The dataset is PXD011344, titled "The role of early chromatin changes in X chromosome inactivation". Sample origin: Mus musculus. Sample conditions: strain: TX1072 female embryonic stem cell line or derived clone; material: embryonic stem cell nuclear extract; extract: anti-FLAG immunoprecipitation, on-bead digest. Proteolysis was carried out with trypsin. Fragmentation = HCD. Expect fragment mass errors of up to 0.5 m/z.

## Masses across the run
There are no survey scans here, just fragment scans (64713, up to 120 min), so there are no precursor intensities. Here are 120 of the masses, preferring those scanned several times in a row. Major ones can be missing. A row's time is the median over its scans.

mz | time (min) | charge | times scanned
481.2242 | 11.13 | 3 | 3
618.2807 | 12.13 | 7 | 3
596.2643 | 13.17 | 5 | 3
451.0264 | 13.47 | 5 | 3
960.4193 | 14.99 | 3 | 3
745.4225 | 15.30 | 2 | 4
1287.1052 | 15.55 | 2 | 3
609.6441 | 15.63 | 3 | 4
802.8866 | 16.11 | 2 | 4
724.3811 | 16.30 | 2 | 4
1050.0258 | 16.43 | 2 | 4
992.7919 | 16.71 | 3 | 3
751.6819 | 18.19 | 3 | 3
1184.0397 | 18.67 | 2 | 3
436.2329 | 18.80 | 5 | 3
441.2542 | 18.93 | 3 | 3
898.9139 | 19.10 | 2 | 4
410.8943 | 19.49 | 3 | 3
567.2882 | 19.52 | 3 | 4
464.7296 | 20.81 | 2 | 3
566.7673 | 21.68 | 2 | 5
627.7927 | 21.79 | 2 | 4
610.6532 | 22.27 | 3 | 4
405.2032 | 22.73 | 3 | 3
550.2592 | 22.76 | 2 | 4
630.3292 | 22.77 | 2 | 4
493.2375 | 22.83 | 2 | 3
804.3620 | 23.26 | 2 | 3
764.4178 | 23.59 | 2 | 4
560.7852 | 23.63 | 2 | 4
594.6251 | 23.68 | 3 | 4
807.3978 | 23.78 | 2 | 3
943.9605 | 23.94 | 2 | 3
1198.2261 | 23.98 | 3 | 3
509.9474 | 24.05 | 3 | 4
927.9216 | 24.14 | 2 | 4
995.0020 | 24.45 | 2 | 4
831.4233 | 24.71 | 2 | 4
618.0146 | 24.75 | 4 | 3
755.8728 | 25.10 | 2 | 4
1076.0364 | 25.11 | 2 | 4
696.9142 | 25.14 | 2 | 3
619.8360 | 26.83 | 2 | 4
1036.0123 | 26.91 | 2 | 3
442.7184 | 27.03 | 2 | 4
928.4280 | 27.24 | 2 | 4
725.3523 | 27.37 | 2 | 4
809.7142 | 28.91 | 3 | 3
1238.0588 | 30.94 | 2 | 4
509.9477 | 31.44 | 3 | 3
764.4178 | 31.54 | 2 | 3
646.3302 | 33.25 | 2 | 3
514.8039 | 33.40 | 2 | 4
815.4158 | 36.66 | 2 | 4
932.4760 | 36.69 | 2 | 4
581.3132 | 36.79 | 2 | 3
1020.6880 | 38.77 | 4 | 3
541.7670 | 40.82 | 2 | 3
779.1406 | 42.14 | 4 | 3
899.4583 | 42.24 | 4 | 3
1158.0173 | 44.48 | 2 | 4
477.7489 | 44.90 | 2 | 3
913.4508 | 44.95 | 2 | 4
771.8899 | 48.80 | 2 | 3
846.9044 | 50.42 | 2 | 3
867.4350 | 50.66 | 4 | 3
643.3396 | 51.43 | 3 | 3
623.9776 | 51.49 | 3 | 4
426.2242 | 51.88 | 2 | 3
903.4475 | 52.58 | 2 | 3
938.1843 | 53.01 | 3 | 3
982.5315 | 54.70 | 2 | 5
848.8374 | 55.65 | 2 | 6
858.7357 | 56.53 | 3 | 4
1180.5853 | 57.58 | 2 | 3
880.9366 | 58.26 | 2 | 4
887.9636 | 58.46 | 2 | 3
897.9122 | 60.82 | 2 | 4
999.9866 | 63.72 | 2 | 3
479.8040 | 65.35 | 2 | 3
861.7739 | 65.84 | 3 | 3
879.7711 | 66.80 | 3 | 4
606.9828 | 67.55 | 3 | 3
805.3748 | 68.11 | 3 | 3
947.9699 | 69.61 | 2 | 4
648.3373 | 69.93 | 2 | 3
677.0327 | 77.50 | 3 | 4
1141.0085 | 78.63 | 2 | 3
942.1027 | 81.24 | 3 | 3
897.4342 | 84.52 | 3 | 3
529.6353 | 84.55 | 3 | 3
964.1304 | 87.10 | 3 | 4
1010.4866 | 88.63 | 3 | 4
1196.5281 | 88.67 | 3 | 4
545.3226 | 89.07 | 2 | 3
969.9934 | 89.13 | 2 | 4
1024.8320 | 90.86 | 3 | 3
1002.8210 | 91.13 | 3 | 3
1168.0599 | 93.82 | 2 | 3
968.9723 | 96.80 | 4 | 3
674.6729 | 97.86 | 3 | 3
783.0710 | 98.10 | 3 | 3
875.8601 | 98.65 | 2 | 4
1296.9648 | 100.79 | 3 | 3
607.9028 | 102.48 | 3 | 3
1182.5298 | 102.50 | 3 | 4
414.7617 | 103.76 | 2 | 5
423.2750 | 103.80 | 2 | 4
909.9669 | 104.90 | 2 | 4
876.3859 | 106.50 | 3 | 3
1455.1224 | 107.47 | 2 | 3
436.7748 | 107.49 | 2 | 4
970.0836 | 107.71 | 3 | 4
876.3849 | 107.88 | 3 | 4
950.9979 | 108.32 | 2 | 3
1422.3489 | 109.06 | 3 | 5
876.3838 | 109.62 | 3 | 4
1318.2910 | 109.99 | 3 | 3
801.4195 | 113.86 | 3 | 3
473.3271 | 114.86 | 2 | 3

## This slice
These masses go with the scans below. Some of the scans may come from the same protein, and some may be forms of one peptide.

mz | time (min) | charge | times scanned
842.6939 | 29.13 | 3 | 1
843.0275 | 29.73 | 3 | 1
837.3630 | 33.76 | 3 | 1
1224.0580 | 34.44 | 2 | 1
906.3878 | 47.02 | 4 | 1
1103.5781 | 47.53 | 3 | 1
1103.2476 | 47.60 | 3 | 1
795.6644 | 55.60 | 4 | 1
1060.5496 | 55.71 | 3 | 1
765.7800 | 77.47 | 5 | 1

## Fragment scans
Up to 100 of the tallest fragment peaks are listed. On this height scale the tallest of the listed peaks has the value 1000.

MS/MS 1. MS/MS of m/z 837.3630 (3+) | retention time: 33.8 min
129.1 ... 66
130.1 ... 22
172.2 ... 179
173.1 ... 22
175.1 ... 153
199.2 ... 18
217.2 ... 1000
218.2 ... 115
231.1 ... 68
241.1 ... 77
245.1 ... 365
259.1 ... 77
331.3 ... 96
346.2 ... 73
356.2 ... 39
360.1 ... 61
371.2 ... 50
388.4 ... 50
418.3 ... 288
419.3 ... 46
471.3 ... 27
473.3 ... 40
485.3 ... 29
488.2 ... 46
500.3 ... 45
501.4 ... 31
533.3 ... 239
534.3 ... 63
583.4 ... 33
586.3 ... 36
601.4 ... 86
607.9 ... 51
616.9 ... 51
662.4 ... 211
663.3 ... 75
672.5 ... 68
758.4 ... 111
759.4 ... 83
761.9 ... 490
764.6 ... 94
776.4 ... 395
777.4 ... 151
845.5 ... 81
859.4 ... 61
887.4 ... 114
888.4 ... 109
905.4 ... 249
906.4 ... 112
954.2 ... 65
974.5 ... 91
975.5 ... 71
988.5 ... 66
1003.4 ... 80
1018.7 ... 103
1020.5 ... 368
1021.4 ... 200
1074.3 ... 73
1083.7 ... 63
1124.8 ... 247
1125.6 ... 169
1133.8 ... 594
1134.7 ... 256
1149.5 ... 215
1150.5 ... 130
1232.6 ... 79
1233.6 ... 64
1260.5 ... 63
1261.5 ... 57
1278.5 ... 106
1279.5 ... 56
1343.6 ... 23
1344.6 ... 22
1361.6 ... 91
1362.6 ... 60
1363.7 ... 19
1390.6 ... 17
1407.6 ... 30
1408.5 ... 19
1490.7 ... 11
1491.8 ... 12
Explained peaks: 175.1 is y1 +R; 331.3 is y3 +GV; 418.3 is y4 +S; 533.3 is y5 +D; 662.4 is y6 +E; 776.4 is y7 +N; 905.4 is y8 +E; 1020.5 is y9 +D; 1149.5 is y10 +E; 1278.5 is y11 +E; 1407.6 is y12 +E; 954.2 is y16++; 1018.7 is y17++ +E; 1133.8 is y19++ +TE; 245.1 is b2 +ML; 346.2 is b3 +T; 845.5 is b7; 974.5 is b8 +E; 1232.6 is b10 +EE; 616.9 is b10++; 1361.6 is b11 +E; 1490.7 is b12 +E; 758.4 is y7-H2O; 887.4 is y8-H2O; 1003.4 is y9-NH3; 1260.5 is y11-H2O; 586.3 is b5-H2O; 607.9 is b10-H2O++; 1343.6 is b11-H2O; 672.5 is b11-H2O++; 217.2 is a2; 419.3 is y4 M+1; 534.3 is y5 M+1; 663.3 is y6 M+1; 777.4 is y7 M+1; 906.4 is y8 M+1; 975.5 is b8 M+1; 1021.4 is y9 M+1; 1150.5 is y10 M+1; 1233.6 is b10 M+1; 1279.5 is y11 M+1; 1344.6 is b11-H2O M+1; 1362.6 is b11 M+1; 1408.5 is y12 M+1; 1491.8 is b12 M+1
Possible identities:
#1 MLTEEKIEEEEEDENEDSGVR [secure, 99%]

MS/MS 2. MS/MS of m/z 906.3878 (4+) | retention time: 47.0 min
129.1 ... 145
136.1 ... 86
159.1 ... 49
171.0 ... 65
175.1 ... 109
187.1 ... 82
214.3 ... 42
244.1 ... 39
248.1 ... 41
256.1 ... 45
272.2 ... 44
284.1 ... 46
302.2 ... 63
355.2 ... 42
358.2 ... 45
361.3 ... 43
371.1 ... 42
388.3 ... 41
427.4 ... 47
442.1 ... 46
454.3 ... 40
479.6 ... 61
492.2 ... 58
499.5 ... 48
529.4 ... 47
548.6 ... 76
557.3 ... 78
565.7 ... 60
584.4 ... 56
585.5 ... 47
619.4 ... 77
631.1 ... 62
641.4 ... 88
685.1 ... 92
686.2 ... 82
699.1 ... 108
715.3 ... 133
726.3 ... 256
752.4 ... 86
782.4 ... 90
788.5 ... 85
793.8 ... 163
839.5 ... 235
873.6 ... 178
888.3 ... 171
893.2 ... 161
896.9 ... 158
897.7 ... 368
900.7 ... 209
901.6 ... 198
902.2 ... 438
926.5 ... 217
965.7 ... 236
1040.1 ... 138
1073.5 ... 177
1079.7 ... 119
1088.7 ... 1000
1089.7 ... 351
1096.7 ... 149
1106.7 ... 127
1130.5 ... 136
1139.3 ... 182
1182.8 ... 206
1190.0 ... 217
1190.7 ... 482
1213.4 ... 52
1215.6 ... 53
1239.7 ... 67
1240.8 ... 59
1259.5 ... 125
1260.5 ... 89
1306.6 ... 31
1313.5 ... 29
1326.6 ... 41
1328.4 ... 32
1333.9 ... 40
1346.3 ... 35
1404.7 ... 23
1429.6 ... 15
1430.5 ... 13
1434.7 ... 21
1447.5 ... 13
Explained peaks: 248.1 is y2 +TK; 361.3 is y3 +I; 492.2 is y4 +M; 1040.1 is y19++; 1088.7 is y20++ +P; 726.3 is y20+++; 1139.3 is y21++ +T; 1182.8 is y22++ +S; 584.4 is b5; 715.3 is b6 +M; 358.2 is b6++; 1073.5 is b9 +NED; 1130.5 is b10 +G; 1259.5 is b11 +E; 1447.5 is b13 +ST; 129.1 is y1-H2O; 1079.7 is y20-H2O++; 1328.4 is b12-H2O; 1429.6 is b13-H2O; 902.2 is precursor-H2O++++; 1260.5 is b11 M+1; 1430.5 is b13-H2O M+1
Possible identities:
#1 HANM(ox)NMNEDGESTPSSPSEEHTATDNIAFMITK [uncertain, 55%]
#2 HANMNM(ox)NEDGESTPSSPSEEHTATDNIAFMITK [outside chance, 35%]
Too few site-determining ions to place the modification firmly.

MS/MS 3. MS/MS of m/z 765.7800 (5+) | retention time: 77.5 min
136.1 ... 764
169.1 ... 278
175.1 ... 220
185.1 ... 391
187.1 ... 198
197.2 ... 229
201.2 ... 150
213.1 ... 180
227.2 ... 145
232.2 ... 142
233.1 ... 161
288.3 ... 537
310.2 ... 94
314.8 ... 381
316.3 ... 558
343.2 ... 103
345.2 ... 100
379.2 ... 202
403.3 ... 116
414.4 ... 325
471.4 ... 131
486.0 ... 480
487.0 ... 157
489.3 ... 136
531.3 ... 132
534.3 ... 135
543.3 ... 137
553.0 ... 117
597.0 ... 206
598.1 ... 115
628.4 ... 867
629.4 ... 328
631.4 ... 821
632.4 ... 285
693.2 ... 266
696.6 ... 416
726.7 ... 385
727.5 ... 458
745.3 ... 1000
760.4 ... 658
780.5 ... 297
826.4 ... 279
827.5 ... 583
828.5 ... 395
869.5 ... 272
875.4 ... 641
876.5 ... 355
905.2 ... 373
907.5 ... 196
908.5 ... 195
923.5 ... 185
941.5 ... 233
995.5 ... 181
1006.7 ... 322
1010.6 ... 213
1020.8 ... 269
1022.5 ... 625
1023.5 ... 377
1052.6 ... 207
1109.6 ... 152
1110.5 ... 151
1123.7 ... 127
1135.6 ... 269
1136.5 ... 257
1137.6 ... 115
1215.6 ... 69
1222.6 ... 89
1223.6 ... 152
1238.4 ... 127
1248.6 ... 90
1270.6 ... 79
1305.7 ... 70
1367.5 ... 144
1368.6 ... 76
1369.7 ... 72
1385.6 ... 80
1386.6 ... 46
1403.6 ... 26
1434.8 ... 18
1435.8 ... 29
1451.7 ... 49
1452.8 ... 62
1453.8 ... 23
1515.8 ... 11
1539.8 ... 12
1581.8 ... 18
Explained peaks: 175.1 is y1 +R; 288.3 is y2 +I; 403.3 is y3 +D; 534.3 is y4 +M; 631.4 is y5 +P; 316.3 is y5++; 760.4 is y6 +E; 875.4 is y7 +D; 1022.5 is y8 +F; 1135.6 is y9 +I; 1248.6 is y10 +I; 941.5 is b9; 471.4 is b9++; 1385.6 is b13; 1581.8 is b15 +PV; 1006.7 is b19++; 1539.8 is y13-H2O; 213.1 is b2-H2O; 923.5 is b9-H2O; 1109.6 is b11-H2O; 1238.4 is b12-H2O; 1223.6 is b23-H2O++; 489.3 is a5; 632.4 is y5 M+1; 876.5 is y7 M+1; 1023.5 is y8 M+1; 1386.6 is b13 M+1
Possible identities:
#1 ETASQHEGTEGEEPVVCLDKKPVIIIFDEPMDIR [probable, 90%]

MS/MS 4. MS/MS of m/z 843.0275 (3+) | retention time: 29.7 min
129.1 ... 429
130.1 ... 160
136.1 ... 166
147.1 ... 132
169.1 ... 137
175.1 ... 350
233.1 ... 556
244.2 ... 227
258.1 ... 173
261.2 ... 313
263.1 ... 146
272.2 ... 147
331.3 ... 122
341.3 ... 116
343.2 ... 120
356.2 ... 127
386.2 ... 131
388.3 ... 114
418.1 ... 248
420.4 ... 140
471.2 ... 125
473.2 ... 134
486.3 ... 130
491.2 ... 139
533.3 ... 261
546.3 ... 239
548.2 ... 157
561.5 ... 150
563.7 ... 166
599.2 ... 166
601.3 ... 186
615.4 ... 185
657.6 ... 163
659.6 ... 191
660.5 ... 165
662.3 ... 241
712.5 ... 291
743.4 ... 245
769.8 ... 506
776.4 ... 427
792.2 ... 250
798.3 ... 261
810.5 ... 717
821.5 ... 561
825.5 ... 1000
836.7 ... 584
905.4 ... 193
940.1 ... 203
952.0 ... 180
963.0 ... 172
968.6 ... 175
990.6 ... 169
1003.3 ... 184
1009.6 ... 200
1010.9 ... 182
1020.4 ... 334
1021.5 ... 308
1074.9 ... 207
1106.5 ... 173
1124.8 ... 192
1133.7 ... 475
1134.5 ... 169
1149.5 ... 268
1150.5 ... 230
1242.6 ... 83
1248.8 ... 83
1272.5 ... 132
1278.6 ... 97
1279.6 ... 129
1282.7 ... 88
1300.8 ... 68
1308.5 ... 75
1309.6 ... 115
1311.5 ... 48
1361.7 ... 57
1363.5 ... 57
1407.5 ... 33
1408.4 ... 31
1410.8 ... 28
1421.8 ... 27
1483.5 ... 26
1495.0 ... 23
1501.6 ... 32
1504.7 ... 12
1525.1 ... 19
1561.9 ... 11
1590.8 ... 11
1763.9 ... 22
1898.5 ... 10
Explained peaks: 175.1 is y1 +R; 331.3 is y3 +GV; 418.1 is y4 +S; 533.3 is y5 +D; 662.3 is y6 +E; 776.4 is y7 +N; 905.4 is y8 +E; 1020.4 is y9 +D; 1149.5 is y10 +E; 1278.6 is y11 +E; 1407.5 is y12 +E; 1133.7 is y19++; 261.2 is b2 +M(ox)L; 491.2 is b4 +TE; 990.6 is b8; 1009.6 is y17-H2O++; 473.2 is b4-H2O; 233.1 is a2; 836.7 is precursor-H2O+++; 1150.5 is y10 M+1; 1408.4 is y12 M+1
Possible identities:
#1 M(ox)LTEEKIEEEEEDENEDSGVR isolated at M+1 [secure, 99%]

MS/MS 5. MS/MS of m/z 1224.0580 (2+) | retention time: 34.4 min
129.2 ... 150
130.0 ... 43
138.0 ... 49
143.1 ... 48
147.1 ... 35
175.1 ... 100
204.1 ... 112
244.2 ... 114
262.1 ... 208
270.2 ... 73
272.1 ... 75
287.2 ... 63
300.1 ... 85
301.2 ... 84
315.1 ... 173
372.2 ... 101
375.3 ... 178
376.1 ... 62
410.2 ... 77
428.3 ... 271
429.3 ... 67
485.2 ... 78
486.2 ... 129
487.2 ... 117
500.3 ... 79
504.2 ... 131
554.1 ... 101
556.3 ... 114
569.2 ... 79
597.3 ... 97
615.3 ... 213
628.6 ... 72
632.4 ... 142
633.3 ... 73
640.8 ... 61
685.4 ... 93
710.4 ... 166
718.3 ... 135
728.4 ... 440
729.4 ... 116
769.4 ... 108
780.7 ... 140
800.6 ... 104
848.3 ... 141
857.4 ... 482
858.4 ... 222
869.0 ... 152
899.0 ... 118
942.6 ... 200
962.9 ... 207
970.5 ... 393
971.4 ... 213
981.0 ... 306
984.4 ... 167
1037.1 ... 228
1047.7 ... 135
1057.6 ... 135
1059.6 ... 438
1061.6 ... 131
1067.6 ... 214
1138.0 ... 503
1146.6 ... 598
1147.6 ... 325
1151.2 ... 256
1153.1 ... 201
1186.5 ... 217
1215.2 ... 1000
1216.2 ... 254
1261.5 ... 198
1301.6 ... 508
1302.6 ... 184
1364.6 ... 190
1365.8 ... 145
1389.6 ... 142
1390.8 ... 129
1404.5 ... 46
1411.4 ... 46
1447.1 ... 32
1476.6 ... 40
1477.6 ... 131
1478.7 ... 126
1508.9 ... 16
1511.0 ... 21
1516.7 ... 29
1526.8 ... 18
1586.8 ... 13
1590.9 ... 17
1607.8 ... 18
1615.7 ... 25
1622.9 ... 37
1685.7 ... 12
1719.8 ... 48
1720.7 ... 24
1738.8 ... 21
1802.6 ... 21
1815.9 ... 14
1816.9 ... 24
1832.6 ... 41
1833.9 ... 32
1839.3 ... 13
Explained peaks: 147.1 is y1 +K; 262.1 is y2 +D; 375.3 is y3 +L; 504.2 is y4 +E; 632.4 is y5 +Q; 848.3 is y7 +SE; 1059.6 is y9 +PN; 1146.6 is y10 +S; 1261.5 is y11 +D; 1477.6 is y13 +SE; 1719.8 is y15 +EL; 981.0 is y17++ +KL; 1138.0 is y21++; 315.1 is b4; 372.2 is b5 +G; 487.2 is b6 +D; 615.3 is b7 +K; 728.4 is b8 +L; 857.4 is b9 +E; 970.5 is b10 +L; 1057.6 is b11 +S; 1186.5 is b12 +E; 1301.6 is b13 +D; 800.6 is b16++ +SPN; 1037.1 is b20++; 1151.2 is b22++ +LD; 129.2 is y1-H2O; 486.2 is y4-H2O; 597.3 is b7-H2O; 710.4 is b8-H2O; 287.2 is a4; 244.2 is b3 or y2-H2O; 1215.2 is precursor-H2O++; 376.1 is y3 M+1; 633.3 is y5 M+1; 729.4 is b8 M+1; 858.4 is b9 M+1; 971.4 is b10 M+1; 1147.6 is y10 M+1; 1302.6 is b13 M+1; 1478.7 is y13 M+1; 1720.7 is y15 M+1
Possible identities:
#1 GDAAGDKLELSEDSPNSEQELDK [secure, 99%]

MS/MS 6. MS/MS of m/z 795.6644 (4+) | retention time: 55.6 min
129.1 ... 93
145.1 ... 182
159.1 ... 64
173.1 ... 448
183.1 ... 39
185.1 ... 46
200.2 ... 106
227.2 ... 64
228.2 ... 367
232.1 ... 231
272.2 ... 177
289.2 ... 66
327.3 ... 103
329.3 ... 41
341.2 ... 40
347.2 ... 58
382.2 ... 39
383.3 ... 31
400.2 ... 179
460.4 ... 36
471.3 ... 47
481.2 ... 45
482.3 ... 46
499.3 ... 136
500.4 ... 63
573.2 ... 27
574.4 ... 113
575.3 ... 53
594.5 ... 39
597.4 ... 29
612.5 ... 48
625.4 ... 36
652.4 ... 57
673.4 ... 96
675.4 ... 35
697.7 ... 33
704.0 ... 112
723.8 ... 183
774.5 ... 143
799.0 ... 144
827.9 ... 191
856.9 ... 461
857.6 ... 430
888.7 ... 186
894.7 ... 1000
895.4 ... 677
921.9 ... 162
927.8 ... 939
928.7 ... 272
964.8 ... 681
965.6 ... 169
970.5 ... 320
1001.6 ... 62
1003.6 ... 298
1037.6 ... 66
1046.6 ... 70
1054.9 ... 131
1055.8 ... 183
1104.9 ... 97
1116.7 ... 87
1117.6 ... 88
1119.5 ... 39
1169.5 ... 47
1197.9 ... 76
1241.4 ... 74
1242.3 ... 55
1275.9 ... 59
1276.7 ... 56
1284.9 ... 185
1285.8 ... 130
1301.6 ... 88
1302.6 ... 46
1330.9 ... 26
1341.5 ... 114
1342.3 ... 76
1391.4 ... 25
Explained peaks: 232.1 is y2 +GR; 347.2 is y3 +D; 574.4 is y5 +NI; 673.4 is y6 +V; 774.5 is y7 +T; 1001.6 is y9 +VQ; 1116.7 is y10 +D; 1301.6 is y12 +GQ; 1054.9 is y19++; 704.0 is y19+++; 1104.9 is y20++ +V; 1197.9 is y22++ +GE; 799.0 is y22+++; 1241.4 is y23++ +S; 827.9 is y23+++; 1284.9 is y24++ +S; 856.9 is y24+++; 1341.5 is y25++ +L; 894.7 is y25+++; 927.8 is y26+++ +V; 970.5 is y27+++ +Q; 1003.6 is y28+++ +V; 173.1 is b2 +TA; 272.2 is b3 +V; 400.2 is b4 +Q; 499.3 is b5 +V; 612.5 is b6 +L; 329.3 is y3-H2O; 382.2 is b4-H2O; 481.2 is b5-H2O; 482.3 is b5-NH3; 594.5 is b6-H2O; 145.1 is a2; 471.3 is a5; 575.3 is y5 M+1; 1302.6 is y12 M+1
Possible identities:
#1 TAVQVLSSGEVHDIVSQKGQDVQTVNIDGR [secure, 99%]

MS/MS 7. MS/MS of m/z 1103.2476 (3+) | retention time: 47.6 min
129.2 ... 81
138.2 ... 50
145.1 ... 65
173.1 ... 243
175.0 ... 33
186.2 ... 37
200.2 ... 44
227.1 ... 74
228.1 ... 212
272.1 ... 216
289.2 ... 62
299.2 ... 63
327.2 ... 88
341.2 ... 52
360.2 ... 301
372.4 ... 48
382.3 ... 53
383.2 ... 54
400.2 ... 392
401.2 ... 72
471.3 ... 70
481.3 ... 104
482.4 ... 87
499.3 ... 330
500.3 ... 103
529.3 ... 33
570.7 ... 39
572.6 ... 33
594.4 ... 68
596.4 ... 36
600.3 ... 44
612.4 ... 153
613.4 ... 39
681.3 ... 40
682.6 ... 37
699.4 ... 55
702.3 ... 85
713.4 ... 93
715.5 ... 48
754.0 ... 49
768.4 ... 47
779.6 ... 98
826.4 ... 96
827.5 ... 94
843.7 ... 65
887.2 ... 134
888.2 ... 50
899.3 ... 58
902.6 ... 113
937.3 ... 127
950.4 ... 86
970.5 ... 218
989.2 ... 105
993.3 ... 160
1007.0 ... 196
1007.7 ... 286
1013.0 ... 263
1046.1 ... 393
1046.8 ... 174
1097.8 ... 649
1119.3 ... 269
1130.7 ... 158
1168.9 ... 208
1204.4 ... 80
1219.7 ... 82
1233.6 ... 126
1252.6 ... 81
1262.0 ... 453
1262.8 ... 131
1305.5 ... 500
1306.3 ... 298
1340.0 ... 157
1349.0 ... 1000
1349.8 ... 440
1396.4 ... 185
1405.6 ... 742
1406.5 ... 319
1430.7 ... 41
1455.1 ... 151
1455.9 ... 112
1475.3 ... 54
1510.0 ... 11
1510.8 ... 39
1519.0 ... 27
Compared with scan 6, the neutral mass is about 128.09 Da heavier. Shared peaks include that scan's b2, b3, b4, b5 and b6. Shifted by that mass, divided by the ion's charge: scan 6's y2 to 360.2 (y3 here), y5 to 702.3 (y6 here), y7 to 902.6 (y8 here), y19++ to 1119.3 (y20++ here), y20++ to 1168.9 (y21++ here).
Explained peaks: 360.2 is y3 +GRK; 702.3 is y6 +NID; 902.6 is y8 +TV; 715.5 is y13++; 843.7 is y15++ +QK; 887.2 is y16++ +S; 993.3 is y18++ +IV; 1119.3 is y20++ +HD; 1168.9 is y21++ +V; 1233.6 is y22++ +E; 1262.0 is y23++ +G; 1305.5 is y24++ +S; 1349.0 is y25++ +S; 1405.6 is y26++ +L; 937.3 is y26+++; 1455.1 is y27++ +V; 970.5 is y27+++; 1519.0 is y28++ +Q; 1013.0 is y28+++; 1046.1 is y29+++ +V; 173.1 is b2 +TA; 272.1 is b3 +V; 400.2 is b4 +Q; 499.3 is b5 +V; 612.4 is b6 +L; 699.4 is b7 +S; 129.2 is y1-H2O; 1252.6 is y23-H2O++; 1396.4 is y26-H2O++; 382.3 is b4-H2O; 383.2 is b4-NH3; 481.3 is b5-H2O; 594.4 is b6-H2O; 681.3 is b7-H2O; 826.4 is b9-NH3; 1130.7 is b22-H2O++; 145.1 is a2; 471.3 is a5; 779.6 is y14++ or y21+++; 500.3 is b5 M+1; 613.4 is b6 M+1
Possible identities:
#1 TAVQVLSSGEVHDIVSQKGQDVQTVNIDGRK [secure, 99%]

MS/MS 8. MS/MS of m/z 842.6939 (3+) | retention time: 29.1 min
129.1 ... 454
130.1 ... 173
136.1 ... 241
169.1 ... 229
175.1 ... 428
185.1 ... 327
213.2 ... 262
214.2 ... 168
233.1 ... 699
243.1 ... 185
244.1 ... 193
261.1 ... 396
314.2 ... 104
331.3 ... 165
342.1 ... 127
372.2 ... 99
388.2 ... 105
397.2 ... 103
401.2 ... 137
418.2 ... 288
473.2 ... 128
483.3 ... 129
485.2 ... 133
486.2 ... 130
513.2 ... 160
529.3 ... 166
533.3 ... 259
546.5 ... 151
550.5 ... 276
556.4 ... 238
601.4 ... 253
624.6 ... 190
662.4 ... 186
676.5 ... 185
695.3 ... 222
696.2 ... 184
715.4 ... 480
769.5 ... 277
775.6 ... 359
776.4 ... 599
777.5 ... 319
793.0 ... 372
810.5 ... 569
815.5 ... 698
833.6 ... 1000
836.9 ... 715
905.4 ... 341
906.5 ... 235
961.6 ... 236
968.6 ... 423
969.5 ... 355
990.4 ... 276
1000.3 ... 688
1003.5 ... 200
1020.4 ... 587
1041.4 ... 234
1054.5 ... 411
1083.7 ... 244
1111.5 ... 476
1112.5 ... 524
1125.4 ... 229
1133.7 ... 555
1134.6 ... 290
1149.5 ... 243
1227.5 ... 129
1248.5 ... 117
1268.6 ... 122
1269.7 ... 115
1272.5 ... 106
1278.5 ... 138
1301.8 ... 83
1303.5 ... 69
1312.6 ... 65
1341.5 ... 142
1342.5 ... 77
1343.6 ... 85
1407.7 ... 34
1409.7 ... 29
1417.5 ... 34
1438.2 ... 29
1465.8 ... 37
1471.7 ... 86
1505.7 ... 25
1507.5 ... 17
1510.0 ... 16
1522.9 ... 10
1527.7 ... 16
Against scan 1, the neutral mass is about 15.99 Da heavier. The peaks in common include that scan's y6, y7, y8, y9, y10, y11, y12 and y19++. Moved by the same mass: scan 1's b2 to 261.1, b8 to 990.4, b10 to 1248.5.
Explained peaks: 175.1 is y1 +R; 331.3 is y3 +GV; 418.2 is y4 +S; 533.3 is y5 +D; 662.4 is y6 +E; 776.4 is y7 +N; 905.4 is y8 +E; 1020.4 is y9 +D; 1149.5 is y10 +E; 1278.5 is y11 +E; 1407.7 is y12 +E; 833.6 is y14++ +EE; 1133.7 is y19++; 261.1 is b2 +M(ox)L; 990.4 is b8; 1248.5 is b10 +EE; 314.2 is y3-NH3; 401.2 is y4-NH3; 695.3 is y12-H2O++; 243.1 is b2-H2O; 473.2 is b4-H2O; 233.1 is a2; 836.9 is precursor-H2O+++; 777.5 is y7 M+1; 906.5 is y8 M+1
Possible identities:
#1 M(ox)LTEEKIEEEEEDENEDSGVR [secure, 99%]

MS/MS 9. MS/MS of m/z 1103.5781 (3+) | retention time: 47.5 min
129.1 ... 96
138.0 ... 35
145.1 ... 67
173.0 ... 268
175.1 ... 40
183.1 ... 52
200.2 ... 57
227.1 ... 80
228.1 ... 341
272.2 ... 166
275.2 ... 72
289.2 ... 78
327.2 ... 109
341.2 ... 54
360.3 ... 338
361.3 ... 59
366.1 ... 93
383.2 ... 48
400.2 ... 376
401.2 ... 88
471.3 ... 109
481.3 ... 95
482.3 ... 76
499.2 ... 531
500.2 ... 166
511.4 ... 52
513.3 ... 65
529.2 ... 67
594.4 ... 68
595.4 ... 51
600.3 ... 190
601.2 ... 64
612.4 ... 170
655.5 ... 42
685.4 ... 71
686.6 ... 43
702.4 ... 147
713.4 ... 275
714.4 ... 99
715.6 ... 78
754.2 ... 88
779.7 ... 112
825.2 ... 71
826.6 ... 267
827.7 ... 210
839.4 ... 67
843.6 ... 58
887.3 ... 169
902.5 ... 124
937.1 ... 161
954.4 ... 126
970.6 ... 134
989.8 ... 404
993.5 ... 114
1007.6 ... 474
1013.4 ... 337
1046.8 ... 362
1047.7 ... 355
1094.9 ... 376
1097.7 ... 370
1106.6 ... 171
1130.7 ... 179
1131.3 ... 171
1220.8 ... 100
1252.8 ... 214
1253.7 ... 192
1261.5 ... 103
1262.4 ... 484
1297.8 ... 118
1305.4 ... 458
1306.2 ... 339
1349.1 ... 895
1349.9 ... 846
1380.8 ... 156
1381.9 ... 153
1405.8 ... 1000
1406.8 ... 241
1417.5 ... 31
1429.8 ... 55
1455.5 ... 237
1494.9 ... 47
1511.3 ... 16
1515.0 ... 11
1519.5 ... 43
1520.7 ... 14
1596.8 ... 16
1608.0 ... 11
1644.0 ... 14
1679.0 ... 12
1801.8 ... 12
Against scan 7, this peptide measures about 0.99 Da heavier. Recurring here: scan 7's y23++, y24++, y25++, y26++, y27++, y27+++, y28++ and y28+++.
Explained peaks: 360.3 is y3 +GRK; 702.4 is y6 +NID; 902.5 is y8 +TV; 1429.8 is y13; 887.3 is y16++ +SQ(deam)K; 937.1 is y17++ +V; 993.5 is y18++ +I; 1262.4 is y23++; 1305.4 is y24++ +S; 1349.1 is y25++ +S; 1405.8 is y26++ +L; 1455.5 is y27++ +V; 970.6 is y27+++; 1519.5 is y28++ +Q; 1013.4 is y28+++; 173.0 is b2 +TA; 272.2 is b3 +V; 400.2 is b4 +Q; 499.2 is b5 +V; 612.4 is b6 +L; 843.6 is b9 +SSG; 1417.5 is b27++; 129.1 is y1-H2O; 685.4 is y6-NH3; 383.2 is b4-NH3; 481.3 is b5-H2O; 594.4 is b6-H2O; 954.4 is b10-H2O; 1131.3 is b22-H2O++; 1494.9 is b29-H2O++; 145.1 is a2; 471.3 is a5; 779.7 is y14++ or y21+++; 1097.7 is precursor-H2O+++; 361.3 is y3 M+1; 401.2 is b4 M+1; 500.2 is b5 M+1
Possible identities:
#1 TAVQVLSSGEVHDIVSQ(deam)KGQDVQTVNIDGRK [uncertain, 55%]
#2 TAVQVLSSGEVHDIVSQKGQDVQ(deam)TVNIDGRK [outside chance, 35%]
Too few site-determining ions to place the modification firmly.

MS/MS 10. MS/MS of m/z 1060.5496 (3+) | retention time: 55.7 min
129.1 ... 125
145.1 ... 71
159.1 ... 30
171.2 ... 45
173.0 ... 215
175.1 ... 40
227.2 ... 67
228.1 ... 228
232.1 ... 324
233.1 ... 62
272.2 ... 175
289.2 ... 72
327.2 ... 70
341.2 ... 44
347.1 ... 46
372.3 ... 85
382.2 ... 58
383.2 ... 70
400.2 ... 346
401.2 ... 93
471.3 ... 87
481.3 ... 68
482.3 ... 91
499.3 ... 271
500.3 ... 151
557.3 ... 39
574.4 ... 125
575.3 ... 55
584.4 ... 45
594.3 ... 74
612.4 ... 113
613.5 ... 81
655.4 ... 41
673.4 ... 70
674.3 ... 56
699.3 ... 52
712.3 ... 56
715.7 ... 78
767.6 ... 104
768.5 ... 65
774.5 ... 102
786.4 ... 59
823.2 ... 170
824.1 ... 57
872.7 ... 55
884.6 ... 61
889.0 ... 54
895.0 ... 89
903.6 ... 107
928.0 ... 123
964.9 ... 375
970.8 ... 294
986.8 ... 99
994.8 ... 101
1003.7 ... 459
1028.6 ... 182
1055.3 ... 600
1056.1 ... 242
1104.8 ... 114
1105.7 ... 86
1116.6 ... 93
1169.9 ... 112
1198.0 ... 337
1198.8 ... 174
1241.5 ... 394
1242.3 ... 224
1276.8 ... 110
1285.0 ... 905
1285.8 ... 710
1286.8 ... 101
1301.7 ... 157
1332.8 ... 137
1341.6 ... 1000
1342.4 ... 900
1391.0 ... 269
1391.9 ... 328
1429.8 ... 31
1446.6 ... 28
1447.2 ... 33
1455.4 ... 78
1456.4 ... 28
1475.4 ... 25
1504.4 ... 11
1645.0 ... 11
The same neutral mass as scan 6, at another charge and at about the same time. Recurring here: that scan's y10, y12, y19++, y20++, y22++, y23++, y24++ and y25++.
Explained peaks: 175.1 is y1 +R; 232.1 is y2 +G; 347.1 is y3 +D; 574.4 is y5 +NI; 673.4 is y6 +V; 774.5 is y7 +T; 1116.6 is y10 +DVQ; 1301.7 is y12 +GQ; 1429.8 is y13 +K; 1645.0 is y15 +SQ; 823.2 is y15++; 872.7 is y16++ +V; 986.8 is y18++ +DI; 1055.3 is y19++ +H; 1104.8 is y20++ +V; 1198.0 is y22++ +GE; 1241.5 is y23++ +S; 1285.0 is y24++ +S; 1341.6 is y25++ +L; 1391.0 is y26++ +V; 173.0 is b2 +TA; 272.2 is b3 +V; 400.2 is b4 +Q; 499.3 is b5 +V; 612.4 is b6 +L; 699.3 is b7 +S; 786.4 is b8 +S; 557.3 is y5-NH3; 655.4 is y6-H2O; 884.6 is y8-H2O; 382.2 is b4-H2O; 383.2 is b4-NH3; 481.3 is b5-H2O; 482.3 is b5-NH3; 594.3 is b6-H2O; 145.1 is a2; 372.3 is a4; 471.3 is a5; 584.4 is a6; 401.2 is b4 M+1; 575.3 is y5 M+1
Possible identities:
#1 TAVQVLSSGEVHDIVSQKGQDVQTVNIDGR [secure, 99%]

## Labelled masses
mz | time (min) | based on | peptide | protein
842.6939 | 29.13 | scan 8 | M(ox)LTEEKIEEEEEDENEDSGVR | Skt
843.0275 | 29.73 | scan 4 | M(ox)LTEEKIEEEEEDENEDSGVR isolated at M+1 | Skt
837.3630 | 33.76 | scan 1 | MLTEEKIEEEEEDENEDSGVR | Skt
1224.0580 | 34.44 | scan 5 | GDAAGDKLELSEDSPNSEQELDK | Skt
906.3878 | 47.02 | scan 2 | HANM(ox)NMNEDGESTPSSPSEEHTATDNIAFMITK (site uncertain) | Skt
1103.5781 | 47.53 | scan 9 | TAVQVLSSGEVHDIVSQ(deam)KGQDVQTVNIDGRK (site uncertain) | Skt
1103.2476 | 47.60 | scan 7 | TAVQVLSSGEVHDIVSQKGQDVQTVNIDGRK | Skt
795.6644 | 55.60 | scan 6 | TAVQVLSSGEVHDIVSQKGQDVQTVNIDGR | Skt
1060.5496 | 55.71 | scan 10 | TAVQVLSSGEVHDIVSQKGQDVQTVNIDGR | Skt
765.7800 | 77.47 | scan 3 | ETASQHEGTEGEEPVVCLDKKPVIIIFDEPMDIR | Skt

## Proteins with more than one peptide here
- Scans 1, 2, 3, 4, 5, 6, 7, 8, 9 and 10: 6 peptides of Sickle tail protein (Skt, A2AQ25). These scans cover residues 1022-1044, 1362-1459 and 1479-1499 of its 1946 residues.